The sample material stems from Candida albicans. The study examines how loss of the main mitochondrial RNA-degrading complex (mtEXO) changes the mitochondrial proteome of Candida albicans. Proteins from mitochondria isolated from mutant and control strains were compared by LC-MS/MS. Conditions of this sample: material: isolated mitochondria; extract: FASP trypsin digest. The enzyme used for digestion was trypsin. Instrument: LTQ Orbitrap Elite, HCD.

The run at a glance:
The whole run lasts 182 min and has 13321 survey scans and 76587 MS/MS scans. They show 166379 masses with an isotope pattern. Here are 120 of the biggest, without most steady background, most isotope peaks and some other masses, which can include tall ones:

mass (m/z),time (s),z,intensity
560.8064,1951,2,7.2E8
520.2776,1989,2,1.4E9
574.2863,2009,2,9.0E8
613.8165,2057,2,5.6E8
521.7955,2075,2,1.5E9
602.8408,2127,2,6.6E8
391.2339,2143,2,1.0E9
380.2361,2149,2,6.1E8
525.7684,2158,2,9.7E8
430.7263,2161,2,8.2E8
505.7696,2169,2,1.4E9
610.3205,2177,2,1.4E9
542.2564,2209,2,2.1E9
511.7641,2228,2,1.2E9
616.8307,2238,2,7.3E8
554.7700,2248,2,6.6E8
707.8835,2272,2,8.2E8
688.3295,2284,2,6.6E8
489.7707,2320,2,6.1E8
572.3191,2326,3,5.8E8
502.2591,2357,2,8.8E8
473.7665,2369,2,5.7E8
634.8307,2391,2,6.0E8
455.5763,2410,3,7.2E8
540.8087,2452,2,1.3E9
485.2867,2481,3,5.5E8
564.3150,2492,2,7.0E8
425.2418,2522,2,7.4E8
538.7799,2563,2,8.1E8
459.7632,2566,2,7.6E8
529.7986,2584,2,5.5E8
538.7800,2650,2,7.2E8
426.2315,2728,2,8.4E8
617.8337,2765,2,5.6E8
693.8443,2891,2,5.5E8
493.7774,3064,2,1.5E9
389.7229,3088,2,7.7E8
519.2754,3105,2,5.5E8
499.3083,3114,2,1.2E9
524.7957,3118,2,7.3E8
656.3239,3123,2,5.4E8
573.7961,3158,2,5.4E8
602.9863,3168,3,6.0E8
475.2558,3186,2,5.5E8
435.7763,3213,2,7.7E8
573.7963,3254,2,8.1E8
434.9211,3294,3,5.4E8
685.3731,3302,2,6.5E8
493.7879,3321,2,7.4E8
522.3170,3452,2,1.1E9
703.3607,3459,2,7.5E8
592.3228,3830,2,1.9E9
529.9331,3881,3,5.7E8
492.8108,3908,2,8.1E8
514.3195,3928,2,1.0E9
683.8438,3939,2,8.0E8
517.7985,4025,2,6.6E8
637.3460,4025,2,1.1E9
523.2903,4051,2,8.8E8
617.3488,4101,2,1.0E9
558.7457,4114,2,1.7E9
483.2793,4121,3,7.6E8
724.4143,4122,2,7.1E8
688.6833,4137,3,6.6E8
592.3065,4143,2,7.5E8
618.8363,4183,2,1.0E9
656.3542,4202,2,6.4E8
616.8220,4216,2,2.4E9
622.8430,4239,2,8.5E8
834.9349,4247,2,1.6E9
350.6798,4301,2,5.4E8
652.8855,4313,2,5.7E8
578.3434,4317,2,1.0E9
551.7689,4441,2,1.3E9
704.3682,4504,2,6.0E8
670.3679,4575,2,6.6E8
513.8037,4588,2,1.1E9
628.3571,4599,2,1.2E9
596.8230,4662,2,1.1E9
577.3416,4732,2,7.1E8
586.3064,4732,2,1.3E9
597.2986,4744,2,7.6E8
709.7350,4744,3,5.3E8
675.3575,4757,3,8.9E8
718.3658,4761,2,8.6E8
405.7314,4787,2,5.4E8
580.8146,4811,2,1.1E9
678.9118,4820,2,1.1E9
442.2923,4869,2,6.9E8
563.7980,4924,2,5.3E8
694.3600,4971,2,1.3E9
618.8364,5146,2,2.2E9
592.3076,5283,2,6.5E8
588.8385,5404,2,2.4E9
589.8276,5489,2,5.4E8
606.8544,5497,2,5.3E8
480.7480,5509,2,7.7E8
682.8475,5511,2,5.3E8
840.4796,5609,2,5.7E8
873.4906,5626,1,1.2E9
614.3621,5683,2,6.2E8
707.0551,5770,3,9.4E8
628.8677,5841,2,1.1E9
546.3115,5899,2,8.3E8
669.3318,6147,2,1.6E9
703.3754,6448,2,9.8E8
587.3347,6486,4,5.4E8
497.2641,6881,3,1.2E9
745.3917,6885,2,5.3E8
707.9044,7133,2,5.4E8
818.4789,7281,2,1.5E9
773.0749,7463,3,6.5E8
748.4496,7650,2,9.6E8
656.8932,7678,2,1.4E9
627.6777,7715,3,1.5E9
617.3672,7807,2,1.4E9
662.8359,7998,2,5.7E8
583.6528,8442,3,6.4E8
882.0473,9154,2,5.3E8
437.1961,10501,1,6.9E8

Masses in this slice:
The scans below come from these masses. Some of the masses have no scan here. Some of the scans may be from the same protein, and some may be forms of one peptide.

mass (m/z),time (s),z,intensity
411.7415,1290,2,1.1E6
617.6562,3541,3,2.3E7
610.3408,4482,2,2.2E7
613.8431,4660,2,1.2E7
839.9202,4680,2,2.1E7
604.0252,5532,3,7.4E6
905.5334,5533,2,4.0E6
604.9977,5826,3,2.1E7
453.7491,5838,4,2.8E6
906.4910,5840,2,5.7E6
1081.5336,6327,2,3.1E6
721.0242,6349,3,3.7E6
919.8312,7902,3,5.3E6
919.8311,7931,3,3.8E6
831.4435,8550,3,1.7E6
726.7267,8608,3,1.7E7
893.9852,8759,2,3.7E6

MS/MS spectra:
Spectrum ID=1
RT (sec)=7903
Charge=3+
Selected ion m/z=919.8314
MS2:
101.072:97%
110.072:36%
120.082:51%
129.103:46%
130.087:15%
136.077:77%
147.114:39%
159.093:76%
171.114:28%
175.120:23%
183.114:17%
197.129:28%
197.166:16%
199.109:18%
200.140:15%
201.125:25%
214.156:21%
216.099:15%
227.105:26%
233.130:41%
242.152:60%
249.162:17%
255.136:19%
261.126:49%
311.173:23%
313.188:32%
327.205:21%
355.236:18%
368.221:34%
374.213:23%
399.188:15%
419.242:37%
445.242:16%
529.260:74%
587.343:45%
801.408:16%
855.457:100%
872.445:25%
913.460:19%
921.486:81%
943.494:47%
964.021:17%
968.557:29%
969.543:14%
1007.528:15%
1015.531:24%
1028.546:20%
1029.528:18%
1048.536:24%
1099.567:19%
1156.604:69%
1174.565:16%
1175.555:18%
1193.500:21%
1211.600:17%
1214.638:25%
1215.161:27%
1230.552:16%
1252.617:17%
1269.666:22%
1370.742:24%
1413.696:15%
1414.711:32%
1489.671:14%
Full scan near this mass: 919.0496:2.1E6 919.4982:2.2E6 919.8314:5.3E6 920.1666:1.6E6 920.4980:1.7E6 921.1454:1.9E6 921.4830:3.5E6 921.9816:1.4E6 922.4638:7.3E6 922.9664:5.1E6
Fragment matches:
175.120	y_1+
529.260	y_4+
855.457	y_7+
968.557	y_8+
964.021	y_17++
1214.638	y_21++
201.125	b_2+
1269.666	y_22-H2O++
183.114	b_2-H2O+
311.173	b_3-H2O+
327.205	int PTK
374.213	int PYI
101.072	immonium Q
136.077	immonium Y
Sequences that fit:
#1 LSQPYIQTSLTEVTNILPTKPPC(+57.02)R selected as M+1: 0.75
#2 LSQPYIQ(+0.98)TSLTEVTNILPTKPPC(+57.02)R: 0.10
The 1 Da shift has two readings: isotope or deamidation.

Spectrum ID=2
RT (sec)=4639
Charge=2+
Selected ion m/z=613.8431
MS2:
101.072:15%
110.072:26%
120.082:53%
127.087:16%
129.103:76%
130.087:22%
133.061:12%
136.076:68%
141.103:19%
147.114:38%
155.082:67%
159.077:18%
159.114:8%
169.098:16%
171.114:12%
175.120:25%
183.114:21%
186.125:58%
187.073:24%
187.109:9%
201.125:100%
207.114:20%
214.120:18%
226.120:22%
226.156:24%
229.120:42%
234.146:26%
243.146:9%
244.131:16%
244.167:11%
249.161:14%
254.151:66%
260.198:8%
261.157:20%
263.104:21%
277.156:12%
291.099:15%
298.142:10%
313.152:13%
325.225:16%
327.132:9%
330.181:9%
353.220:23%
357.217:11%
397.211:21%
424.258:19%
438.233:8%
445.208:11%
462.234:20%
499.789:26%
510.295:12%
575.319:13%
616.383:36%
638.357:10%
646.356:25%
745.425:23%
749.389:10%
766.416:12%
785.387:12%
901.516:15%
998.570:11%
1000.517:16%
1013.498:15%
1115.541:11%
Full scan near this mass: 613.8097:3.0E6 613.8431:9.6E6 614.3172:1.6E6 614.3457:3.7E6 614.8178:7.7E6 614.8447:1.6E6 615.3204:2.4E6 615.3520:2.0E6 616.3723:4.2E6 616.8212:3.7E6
Fragment matches:
133.061	y_1+
261.157	y_2+
462.234	y_4+
575.319	y_5+
646.356	y_6+
745.425	y_7+
901.516	y_9+
998.570	y_10+
499.789	y_10++
229.120	b_2+
243.146	y_2-H2O+
244.131	y_2-NH3+
445.208	y_4-NH3+
201.125	a_2+
254.151	int PGV
330.181	int SNK
353.220	int PGVV
424.258	int PGVVA
Sequences that fit:
#1 DLPGVVALSNKN: 0.99
Apparently also in the isolation window: LDSFQQLYSK/2 at m/z 614.82, with y_1+ 147.114, y_2+ 234.146, y_3+ 397.211, y_4+ 510.295, y_5+ 638.357, y_6+ 766.416, y_8+ 1000.517, y_9+ 1115.541

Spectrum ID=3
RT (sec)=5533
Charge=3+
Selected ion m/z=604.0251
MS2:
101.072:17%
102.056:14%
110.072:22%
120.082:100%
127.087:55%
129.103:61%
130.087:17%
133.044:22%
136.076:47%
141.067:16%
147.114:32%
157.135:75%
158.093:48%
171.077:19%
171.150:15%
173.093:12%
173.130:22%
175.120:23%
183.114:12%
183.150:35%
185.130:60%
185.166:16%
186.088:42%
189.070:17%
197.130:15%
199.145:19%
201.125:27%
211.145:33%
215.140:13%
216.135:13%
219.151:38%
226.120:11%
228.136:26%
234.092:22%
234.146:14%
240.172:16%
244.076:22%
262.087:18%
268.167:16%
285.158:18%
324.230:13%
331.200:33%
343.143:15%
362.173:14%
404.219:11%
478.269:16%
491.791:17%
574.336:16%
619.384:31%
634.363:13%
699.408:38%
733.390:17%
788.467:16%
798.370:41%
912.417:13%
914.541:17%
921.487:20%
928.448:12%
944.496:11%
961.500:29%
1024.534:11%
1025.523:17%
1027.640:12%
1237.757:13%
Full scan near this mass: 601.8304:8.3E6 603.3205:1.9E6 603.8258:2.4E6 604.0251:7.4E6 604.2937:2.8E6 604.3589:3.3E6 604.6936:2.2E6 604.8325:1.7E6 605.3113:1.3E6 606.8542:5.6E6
Fragment matches:
147.114	y_1+
404.219	y_3+
699.408	y_6+
914.541	y_8+
1237.757	y_11+
619.384	y_11++
262.087	b_2+
129.103	y_1-H2O+
130.087	y_1-NH3+
244.076	b_2-H2O+
343.143	b_3-H2O+
133.044	a_1+
234.092	a_2+
101.072	immonium Q
102.056	immonium E
Sequences that fit:
#1 C(+57.02)TVVLPIISKPVVQEK: 0.90

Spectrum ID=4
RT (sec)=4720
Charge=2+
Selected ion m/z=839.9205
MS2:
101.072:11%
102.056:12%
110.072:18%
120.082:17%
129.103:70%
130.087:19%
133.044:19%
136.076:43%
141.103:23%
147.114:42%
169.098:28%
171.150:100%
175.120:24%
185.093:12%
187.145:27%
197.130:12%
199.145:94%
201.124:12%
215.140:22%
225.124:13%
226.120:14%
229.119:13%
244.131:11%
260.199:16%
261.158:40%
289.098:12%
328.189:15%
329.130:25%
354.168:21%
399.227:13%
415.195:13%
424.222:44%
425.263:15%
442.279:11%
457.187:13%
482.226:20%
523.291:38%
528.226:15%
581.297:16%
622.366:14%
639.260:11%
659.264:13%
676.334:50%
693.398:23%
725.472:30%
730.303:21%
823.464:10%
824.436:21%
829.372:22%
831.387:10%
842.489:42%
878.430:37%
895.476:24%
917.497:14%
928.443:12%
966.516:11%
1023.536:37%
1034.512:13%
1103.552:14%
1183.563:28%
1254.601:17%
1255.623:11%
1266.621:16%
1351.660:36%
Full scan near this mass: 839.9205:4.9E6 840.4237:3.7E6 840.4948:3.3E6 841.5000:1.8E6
Fragment matches:
147.114	y_1+
261.158	y_2+
424.222	y_3+
523.291	y_4+
622.366	y_5+
693.398	y_6+
824.436	y_7+
895.476	y_8+
966.516	y_9+
1023.536	y_10+
1183.563	y_11+
1254.601	y_12+
1351.660	y_13+
676.334	y_13++
199.145	b_2+
328.189	b_3+
1255.623	b_13+
129.103	y_1-H2O+
130.087	y_1-NH3+
244.131	y_2-NH3+
171.150	a_2+
141.103	int PA-CO
169.098	int PA
201.124	int VE-CO
229.119	int VE
289.098	int AC(+57.02)G
329.130	int PAC(+57.02)
457.187	int PAC(+57.02)GA
528.226	int PAC(+57.02)GAA
102.056	immonium E
133.044	immonium C(cam)
136.076	immonium Y
Sequences that fit:
#1 VVEPAC(+57.02)GAAMAVVYNK: 0.99

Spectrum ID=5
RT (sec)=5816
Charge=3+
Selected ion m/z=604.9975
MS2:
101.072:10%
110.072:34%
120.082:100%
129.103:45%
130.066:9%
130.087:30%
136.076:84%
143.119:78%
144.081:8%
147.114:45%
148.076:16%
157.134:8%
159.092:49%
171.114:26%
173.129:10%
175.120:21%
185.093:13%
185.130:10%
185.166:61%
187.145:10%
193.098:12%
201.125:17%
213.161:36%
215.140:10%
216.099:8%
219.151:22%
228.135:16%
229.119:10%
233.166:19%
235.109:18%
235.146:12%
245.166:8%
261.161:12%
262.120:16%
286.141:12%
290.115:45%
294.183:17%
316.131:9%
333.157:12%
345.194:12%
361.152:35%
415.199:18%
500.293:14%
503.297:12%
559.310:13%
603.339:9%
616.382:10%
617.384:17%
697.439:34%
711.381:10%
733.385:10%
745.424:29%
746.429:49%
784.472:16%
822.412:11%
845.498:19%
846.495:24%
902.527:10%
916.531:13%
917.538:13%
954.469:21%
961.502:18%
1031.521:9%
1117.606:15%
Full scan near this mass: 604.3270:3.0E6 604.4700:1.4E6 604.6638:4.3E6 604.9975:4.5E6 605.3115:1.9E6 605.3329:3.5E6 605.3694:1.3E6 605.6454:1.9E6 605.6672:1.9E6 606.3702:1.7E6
Fragment matches:
147.114	y_1+
711.381	y_6+
954.469	y_8+
213.161	b_2+
745.424	b_7+
129.103	y_1-H2O+
130.087	y_1-NH3+
822.412	y_7-H2O+
185.166	a_2+
101.072	immonium Q
110.072	immonium H
120.082	immonium F
746.429	b_7+ 13C
Sequences that fit:
#1 IVLFGNTINEADQHLK selected as M+1: 0.80

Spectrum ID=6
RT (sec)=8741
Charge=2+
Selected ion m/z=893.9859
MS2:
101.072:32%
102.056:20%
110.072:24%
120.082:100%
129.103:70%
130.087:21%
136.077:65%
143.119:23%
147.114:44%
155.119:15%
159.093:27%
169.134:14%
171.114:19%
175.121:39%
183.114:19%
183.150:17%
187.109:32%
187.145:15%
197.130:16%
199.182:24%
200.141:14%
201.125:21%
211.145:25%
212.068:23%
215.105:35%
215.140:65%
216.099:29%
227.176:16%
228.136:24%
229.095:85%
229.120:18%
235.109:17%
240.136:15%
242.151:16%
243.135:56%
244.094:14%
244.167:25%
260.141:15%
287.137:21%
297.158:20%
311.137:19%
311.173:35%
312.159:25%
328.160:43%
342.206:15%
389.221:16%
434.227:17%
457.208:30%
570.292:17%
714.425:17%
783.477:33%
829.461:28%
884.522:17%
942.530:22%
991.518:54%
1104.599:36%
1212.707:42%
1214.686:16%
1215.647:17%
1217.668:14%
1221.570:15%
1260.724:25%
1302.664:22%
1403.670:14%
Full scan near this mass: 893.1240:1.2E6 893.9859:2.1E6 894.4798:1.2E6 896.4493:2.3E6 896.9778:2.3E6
Fragment matches:
147.114	y_1+
434.227	y_4+
991.518	y_9+
1104.599	y_10+
229.095	b_2+
328.160	b_3+
457.208	b_4+
570.292	b_5+
129.103	y_1-H2O+
130.087	y_1-NH3+
212.068	b_2-NH3+
311.137	b_3-NH3+
312.159	int PVD
342.206	int VEL
102.056	immonium E
120.082	immonium F
Sequences that fit:
#1 NNVELILPVDFVTADK: 0.99

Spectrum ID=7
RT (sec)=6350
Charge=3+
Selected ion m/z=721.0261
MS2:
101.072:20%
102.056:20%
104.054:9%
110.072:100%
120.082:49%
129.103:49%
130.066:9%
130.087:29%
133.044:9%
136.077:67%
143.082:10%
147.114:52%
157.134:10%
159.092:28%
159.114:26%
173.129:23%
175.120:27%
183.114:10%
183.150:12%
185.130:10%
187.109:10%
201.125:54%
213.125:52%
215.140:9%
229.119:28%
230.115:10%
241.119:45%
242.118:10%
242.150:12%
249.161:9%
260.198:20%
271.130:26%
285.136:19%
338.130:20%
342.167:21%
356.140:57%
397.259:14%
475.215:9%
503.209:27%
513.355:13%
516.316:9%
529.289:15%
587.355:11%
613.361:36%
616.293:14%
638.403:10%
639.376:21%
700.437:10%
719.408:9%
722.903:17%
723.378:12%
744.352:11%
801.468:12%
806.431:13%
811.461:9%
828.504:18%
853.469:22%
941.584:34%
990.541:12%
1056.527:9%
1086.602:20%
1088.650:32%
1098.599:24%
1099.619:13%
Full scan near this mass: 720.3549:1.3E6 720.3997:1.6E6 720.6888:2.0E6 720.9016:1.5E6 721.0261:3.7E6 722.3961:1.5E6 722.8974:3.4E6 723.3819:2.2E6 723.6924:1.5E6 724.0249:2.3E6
Fragment matches:
147.114	y_1+
260.198	y_2+
806.431	y_7+
1056.527	y_9+
187.109	b_2+
129.103	y_1-H2O+
130.087	y_1-NH3+
159.114	a_2+
101.072	immonium Q
102.056	immonium E
133.044	immonium C(cam)
136.077	immonium Y
Sequences that fit:
#1 SVNSLATSLAC(+57.02)SYTTEQSLK selected as M+1: 0.75

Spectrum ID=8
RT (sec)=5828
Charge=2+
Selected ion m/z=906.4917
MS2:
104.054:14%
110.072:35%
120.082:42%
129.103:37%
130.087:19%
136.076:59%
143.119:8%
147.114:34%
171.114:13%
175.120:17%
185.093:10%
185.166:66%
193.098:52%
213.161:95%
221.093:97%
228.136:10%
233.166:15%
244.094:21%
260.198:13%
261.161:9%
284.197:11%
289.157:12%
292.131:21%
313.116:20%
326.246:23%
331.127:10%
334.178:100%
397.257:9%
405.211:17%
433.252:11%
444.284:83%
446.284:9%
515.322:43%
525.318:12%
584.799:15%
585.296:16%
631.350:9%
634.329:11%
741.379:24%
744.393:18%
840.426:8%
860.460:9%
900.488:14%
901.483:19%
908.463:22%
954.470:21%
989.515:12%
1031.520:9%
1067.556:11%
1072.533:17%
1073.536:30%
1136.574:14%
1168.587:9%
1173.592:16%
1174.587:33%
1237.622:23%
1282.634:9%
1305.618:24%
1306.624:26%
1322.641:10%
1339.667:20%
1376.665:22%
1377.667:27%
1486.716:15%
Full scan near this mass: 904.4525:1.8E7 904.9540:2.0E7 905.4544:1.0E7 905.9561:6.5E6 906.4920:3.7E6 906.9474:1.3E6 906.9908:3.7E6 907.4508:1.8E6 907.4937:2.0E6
Fragment matches:
147.114	y_1+
260.198	y_2+
397.257	y_3+
525.318	y_4+
840.426	y_7+
954.470	y_8+
1067.556	y_9+
584.799	y_10++
1339.667	y_12+
213.161	b_2+
326.246	b_3+
129.103	y_1-H2O+
130.087	y_1-NH3+
1322.641	y_12-NH3+
185.166	a_2+
110.072	immonium H
120.082	immonium F
585.296	y_10++ 13C
Sequences that fit:
#1 IVLFGNTINEADQHLK: 0.99

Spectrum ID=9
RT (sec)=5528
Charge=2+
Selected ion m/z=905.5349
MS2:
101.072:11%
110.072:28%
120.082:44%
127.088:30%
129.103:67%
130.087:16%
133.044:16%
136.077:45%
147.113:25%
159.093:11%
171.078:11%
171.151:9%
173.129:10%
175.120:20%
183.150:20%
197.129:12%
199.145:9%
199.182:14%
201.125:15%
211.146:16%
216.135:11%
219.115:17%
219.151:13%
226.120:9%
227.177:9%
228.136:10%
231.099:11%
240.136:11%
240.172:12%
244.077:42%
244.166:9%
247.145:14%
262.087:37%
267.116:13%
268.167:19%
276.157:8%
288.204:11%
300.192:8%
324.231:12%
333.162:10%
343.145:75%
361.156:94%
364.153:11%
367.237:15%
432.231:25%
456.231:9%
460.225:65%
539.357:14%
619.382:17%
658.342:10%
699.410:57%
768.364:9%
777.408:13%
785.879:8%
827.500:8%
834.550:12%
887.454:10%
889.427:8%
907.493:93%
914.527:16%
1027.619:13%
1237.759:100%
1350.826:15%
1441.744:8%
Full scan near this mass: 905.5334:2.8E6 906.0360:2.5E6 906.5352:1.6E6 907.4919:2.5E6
The same neutral mass as scan 3, in a different charge state and at about the same time. Shared peaks include scan 3's b_2+, y_1+, y_6+, y_8+, y_11+ and y_11++.
Fragment matches:
147.113	y_1+
276.157	y_2+
699.410	y_6+
827.500	y_7+
914.527	y_8+
1027.619	y_9+
1237.759	y_11+
619.382	y_11++
262.087	b_2+
361.156	b_3+
460.225	b_4+
129.103	y_1-H2O+
130.087	y_1-NH3+
244.077	b_2-H2O+
343.145	b_3-H2O+
133.044	a_1+
333.162	a_3+
432.231	a_4+
171.151	int VV-CO
173.129	int TV-CO
183.150	int LP-CO
197.129	int PV
199.145	int VV
199.182	int II-CO
201.125	int TV
211.146	int LP
216.135	int SK
227.177	int II
228.136	int VQ
300.192	int TVV
324.231	int LPI
539.357	int PIISK
101.072	immonium Q
Sequences that fit:
#1 C(+57.02)TVVLPIISKPVVQEK: 0.99

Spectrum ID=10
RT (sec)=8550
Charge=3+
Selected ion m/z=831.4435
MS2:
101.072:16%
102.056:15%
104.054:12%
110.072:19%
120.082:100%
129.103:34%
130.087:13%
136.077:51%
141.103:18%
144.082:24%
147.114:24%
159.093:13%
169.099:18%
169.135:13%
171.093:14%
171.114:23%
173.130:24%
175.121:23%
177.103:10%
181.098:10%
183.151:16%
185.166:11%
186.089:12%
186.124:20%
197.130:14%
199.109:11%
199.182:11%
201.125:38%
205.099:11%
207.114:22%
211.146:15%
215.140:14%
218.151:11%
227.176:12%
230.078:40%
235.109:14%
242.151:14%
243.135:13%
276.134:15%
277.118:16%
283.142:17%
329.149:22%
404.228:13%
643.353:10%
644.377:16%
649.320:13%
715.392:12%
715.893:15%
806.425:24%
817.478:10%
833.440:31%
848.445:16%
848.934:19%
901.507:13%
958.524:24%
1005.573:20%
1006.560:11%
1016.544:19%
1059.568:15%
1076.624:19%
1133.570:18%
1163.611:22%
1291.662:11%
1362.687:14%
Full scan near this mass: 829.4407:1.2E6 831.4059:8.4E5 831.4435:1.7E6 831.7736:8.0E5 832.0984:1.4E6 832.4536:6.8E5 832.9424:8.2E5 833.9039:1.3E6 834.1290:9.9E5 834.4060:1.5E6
Fragment matches:
147.114	y_1+
218.151	y_2+
848.445	y_15++
230.078	b_2+
329.149	b_3+
129.103	y_1-H2O+
130.087	y_1-NH3+
201.125	y_2-NH3+
102.056	immonium E
120.082	immonium F
Sequences that fit:
#1 NN(+0.98)VELILPVDFVTADKFDKDAK: 0.20
#2 N(+0.98)NVELILPVDFVTADKFDKDAK: 0.15
These differ only in where the modification sits.

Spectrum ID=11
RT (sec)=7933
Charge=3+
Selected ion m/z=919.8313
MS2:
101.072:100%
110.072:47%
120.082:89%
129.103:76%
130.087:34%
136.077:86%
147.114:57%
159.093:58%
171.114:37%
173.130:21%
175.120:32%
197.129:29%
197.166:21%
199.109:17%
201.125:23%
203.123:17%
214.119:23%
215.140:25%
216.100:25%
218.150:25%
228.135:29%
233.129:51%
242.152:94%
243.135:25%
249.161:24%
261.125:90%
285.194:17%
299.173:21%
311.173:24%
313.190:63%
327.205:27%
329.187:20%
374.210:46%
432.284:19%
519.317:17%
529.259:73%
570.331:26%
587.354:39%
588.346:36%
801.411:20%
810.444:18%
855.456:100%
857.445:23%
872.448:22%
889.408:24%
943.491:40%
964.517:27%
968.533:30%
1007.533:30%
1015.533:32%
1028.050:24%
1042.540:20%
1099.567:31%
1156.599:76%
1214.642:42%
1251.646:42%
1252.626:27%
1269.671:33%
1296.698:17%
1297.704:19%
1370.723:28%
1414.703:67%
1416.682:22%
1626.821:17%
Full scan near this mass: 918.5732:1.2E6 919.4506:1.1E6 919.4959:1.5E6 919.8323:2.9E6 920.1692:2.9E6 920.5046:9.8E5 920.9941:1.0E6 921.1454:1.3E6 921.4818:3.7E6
Fragment matches:
175.120	y_1+
529.259	y_4+
855.456	y_7+
968.533	y_8+
1296.698	y_11+
1028.050	y_18++
1214.642	y_21++
201.125	b_2+
329.187	b_3+
1269.671	y_22-H2O++
311.173	b_3-H2O+
173.130	a_2+
327.205	int PTK
374.210	int PYI
101.072	immonium Q
136.077	immonium Y
1297.704	y_11+ 13C
Sequences that fit:
#1 LSQPYIQTSLTEVTNILPTKPPC(+57.02)R selected as M+1: 0.85

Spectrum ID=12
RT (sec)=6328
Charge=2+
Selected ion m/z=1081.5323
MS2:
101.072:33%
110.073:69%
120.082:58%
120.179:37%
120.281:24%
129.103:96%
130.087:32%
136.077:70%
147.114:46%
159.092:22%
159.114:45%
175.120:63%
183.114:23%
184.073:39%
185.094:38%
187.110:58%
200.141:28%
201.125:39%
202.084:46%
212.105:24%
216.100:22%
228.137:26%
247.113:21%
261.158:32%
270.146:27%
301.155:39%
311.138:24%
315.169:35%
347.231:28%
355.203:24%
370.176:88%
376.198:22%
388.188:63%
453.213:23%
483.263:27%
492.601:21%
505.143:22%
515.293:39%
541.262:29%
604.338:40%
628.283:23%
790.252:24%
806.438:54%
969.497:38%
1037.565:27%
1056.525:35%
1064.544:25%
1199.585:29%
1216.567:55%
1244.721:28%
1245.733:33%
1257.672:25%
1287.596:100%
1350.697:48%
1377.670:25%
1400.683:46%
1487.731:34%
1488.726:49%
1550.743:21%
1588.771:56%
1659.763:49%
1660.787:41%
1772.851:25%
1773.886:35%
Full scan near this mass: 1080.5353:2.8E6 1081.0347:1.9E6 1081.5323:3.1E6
Fragment matches:
147.114	y_1+
347.231	y_3+
604.338	y_5+
806.438	y_7+
969.497	y_8+
1056.525	y_9+
1216.567	y_10+
1287.596	y_11+
1400.683	y_12+
1487.731	y_13+
1588.771	y_14+
187.110	b_2+
301.155	b_3+
388.188	b_4+
129.103	y_1-H2O+
130.087	y_1-NH3+
370.176	b_4-H2O+
483.263	b_5-H2O+
159.114	a_2+
183.114	int SL-H2O
184.073	int NS-H2O
201.125	int SL
202.084	int NS
216.100	int QS
315.169	int NSL
101.072	immonium Q
136.077	immonium Y
1488.726	y_13+ 13C
Sequences that fit:
#1 SVNSLATSLAC(+57.02)SYTTEQSLK selected as M+2: 0.99

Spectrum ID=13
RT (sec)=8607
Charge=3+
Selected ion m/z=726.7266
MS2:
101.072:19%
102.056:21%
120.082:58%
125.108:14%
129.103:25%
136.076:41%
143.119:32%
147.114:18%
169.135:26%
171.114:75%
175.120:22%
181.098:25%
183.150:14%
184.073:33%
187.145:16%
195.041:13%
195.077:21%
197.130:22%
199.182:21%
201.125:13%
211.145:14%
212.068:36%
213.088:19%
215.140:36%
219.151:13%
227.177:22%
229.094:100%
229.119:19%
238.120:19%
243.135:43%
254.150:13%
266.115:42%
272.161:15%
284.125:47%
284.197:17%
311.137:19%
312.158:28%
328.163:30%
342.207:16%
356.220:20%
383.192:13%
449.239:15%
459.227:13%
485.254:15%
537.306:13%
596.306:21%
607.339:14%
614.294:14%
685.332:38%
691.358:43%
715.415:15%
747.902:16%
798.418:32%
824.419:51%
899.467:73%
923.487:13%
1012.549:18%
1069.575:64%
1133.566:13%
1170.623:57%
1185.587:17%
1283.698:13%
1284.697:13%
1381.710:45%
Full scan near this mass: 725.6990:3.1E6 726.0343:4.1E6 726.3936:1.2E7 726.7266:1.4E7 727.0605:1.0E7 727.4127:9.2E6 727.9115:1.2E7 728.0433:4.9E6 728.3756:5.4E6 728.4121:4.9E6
Fragment matches:
147.114	y_1+
537.306	y_4+
824.419	y_7+
923.487	y_8+
1185.587	y_10+
1381.710	y_12+
691.358	y_12++
747.902	y_13++
229.094	b_2+
328.163	b_3+
129.103	y_1-H2O+
212.068	b_2-NH3+
311.137	b_3-NH3+
254.150	int VTA-H2O
272.161	int VTA
312.158	int PVD
342.207	int VEL
356.220	int ELI
459.227	int PVDF
102.056	immonium E
120.082	immonium F
Sequences that fit:
#1 NNVELILPVDFVTADKFDK selected as M+1: 0.99

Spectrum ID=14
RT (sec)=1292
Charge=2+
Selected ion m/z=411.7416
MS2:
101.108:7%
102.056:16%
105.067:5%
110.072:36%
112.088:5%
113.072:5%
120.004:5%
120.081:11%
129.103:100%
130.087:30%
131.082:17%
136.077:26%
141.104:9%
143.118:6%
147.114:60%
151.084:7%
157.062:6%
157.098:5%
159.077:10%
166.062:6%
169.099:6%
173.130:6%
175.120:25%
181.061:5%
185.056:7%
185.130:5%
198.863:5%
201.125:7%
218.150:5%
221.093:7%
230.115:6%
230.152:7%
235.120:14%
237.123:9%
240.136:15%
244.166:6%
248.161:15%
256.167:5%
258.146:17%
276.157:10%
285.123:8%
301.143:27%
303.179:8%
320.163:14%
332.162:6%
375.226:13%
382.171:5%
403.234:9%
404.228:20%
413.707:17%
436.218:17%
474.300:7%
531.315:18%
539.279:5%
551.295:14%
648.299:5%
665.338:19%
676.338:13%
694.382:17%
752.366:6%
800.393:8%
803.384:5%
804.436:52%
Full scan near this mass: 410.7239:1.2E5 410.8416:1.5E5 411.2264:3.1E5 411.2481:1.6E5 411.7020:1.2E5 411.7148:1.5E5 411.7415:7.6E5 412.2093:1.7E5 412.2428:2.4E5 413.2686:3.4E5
Fragment matches:
147.114	y_1+
276.157	y_2+
375.226	y_3+
474.300	y_4+
531.315	y_5+
694.382	y_6+
129.103	y_1-H2O+
130.087	y_1-NH3+
258.146	y_2-H2O+
332.162	b_3-NH3+
101.108	a_1+
256.167	int GVV
320.163	int YGV
102.056	immonium E
136.077	immonium Y
Sequences that fit:
#1 KYGVVEK: 0.99

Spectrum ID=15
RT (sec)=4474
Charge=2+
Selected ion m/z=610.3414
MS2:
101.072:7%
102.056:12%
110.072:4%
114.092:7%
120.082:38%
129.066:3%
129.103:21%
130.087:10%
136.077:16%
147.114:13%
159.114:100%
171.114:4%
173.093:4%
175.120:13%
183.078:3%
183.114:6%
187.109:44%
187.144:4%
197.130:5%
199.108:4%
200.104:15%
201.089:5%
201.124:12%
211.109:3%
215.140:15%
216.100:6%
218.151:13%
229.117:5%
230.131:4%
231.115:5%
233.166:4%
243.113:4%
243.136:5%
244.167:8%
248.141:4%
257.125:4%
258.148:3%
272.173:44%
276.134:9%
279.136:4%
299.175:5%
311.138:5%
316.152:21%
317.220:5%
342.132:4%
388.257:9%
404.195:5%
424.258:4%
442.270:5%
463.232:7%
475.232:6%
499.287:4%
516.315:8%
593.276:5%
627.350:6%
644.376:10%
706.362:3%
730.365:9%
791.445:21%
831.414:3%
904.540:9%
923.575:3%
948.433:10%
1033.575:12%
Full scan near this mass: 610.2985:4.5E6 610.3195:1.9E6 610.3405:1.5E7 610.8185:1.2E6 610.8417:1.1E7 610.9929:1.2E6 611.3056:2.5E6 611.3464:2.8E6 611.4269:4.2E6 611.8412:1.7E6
Fragment matches:
147.114	y_1+
218.151	y_2+
317.220	y_3+
388.257	y_4+
516.315	y_5+
644.376	y_6+
791.445	y_7+
1033.575	y_9+
187.109	b_2+
316.152	b_3+
129.103	y_1-H2O+
130.087	y_1-NH3+
201.124	y_2-NH3+
499.287	y_5-NH3+
627.350	y_6-NH3+
159.114	a_2+
171.114	int AV
200.104	int QA
211.109	int VE-H2O
215.140	int EL-CO
229.117	int VE
243.136	int EL
248.141	int FQ-CO
257.125	int QQ
276.134	int FQ
299.175	int QAV
404.195	int FQQ
475.232	int FQQA
101.072	immonium Q
102.056	immonium E
120.082	immonium F
Sequences that fit:
#1 SVELFQQAVAK: 0.99

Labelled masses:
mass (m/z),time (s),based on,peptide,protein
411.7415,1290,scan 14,KYGVVEK,PGK1
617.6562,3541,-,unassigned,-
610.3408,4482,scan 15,SVELFQQAVAK,PGK1
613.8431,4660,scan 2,DLPGVVALSNKN,PGK1
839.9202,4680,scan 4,VVEPAC(+57.02)GAAMAVVYNK,CHA1
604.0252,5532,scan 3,C(+57.02)TVVLPIISKPVVQEK,CHA1
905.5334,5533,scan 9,C(+57.02)TVVLPIISKPVVQEK,CHA1
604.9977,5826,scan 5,IVLFGNTINEADQHLK selected as M+1 (uncertain),"CHA1, if the peptide is right"
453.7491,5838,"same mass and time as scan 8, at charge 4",IVLFGNTINEADQHLK,CHA1
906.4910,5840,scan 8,IVLFGNTINEADQHLK,CHA1
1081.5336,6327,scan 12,SVNSLATSLAC(+57.02)SYTTEQSLK selected as M+2,CHA1
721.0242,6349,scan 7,SVNSLATSLAC(+57.02)SYTTEQSLK selected as M+1 (uncertain),"CHA1, if the peptide is right"
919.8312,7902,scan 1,LSQPYIQTSLTEVTNILPTKPPC(+57.02)R selected as M+1 (uncertain),CHA1
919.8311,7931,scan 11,LSQPYIQTSLTEVTNILPTKPPC(+57.02)R selected as M+1,CHA1
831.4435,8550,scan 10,NN(+0.98)VELILPVDFVTADKFDKDAK (only a guess),"PGK1, if the peptide is right"
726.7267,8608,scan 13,NNVELILPVDFVTADKFDK selected as M+1,PGK1
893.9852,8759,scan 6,NNVELILPVDFVTADK,PGK1

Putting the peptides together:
- Scans 1, 3, 4, 8, 9, 11 and 12: 5 peptides of L-serine ammonia-lyase (CHA1, A0A1D8PGA8). These scans cover residues 13-36, 100-115, 123-138, 239-258 and 292-307 of its 353 residues. Scans 5 and 7 may belong here too.
- Scans 2, 6, 13, 14 and 15: 5 peptides of Phosphoglycerate kinase (PGK1, P46273). These scans cover residues 275-293, 319-329, 381-387 and 406-417 of its 417 residues. Scan 10 may belong here too.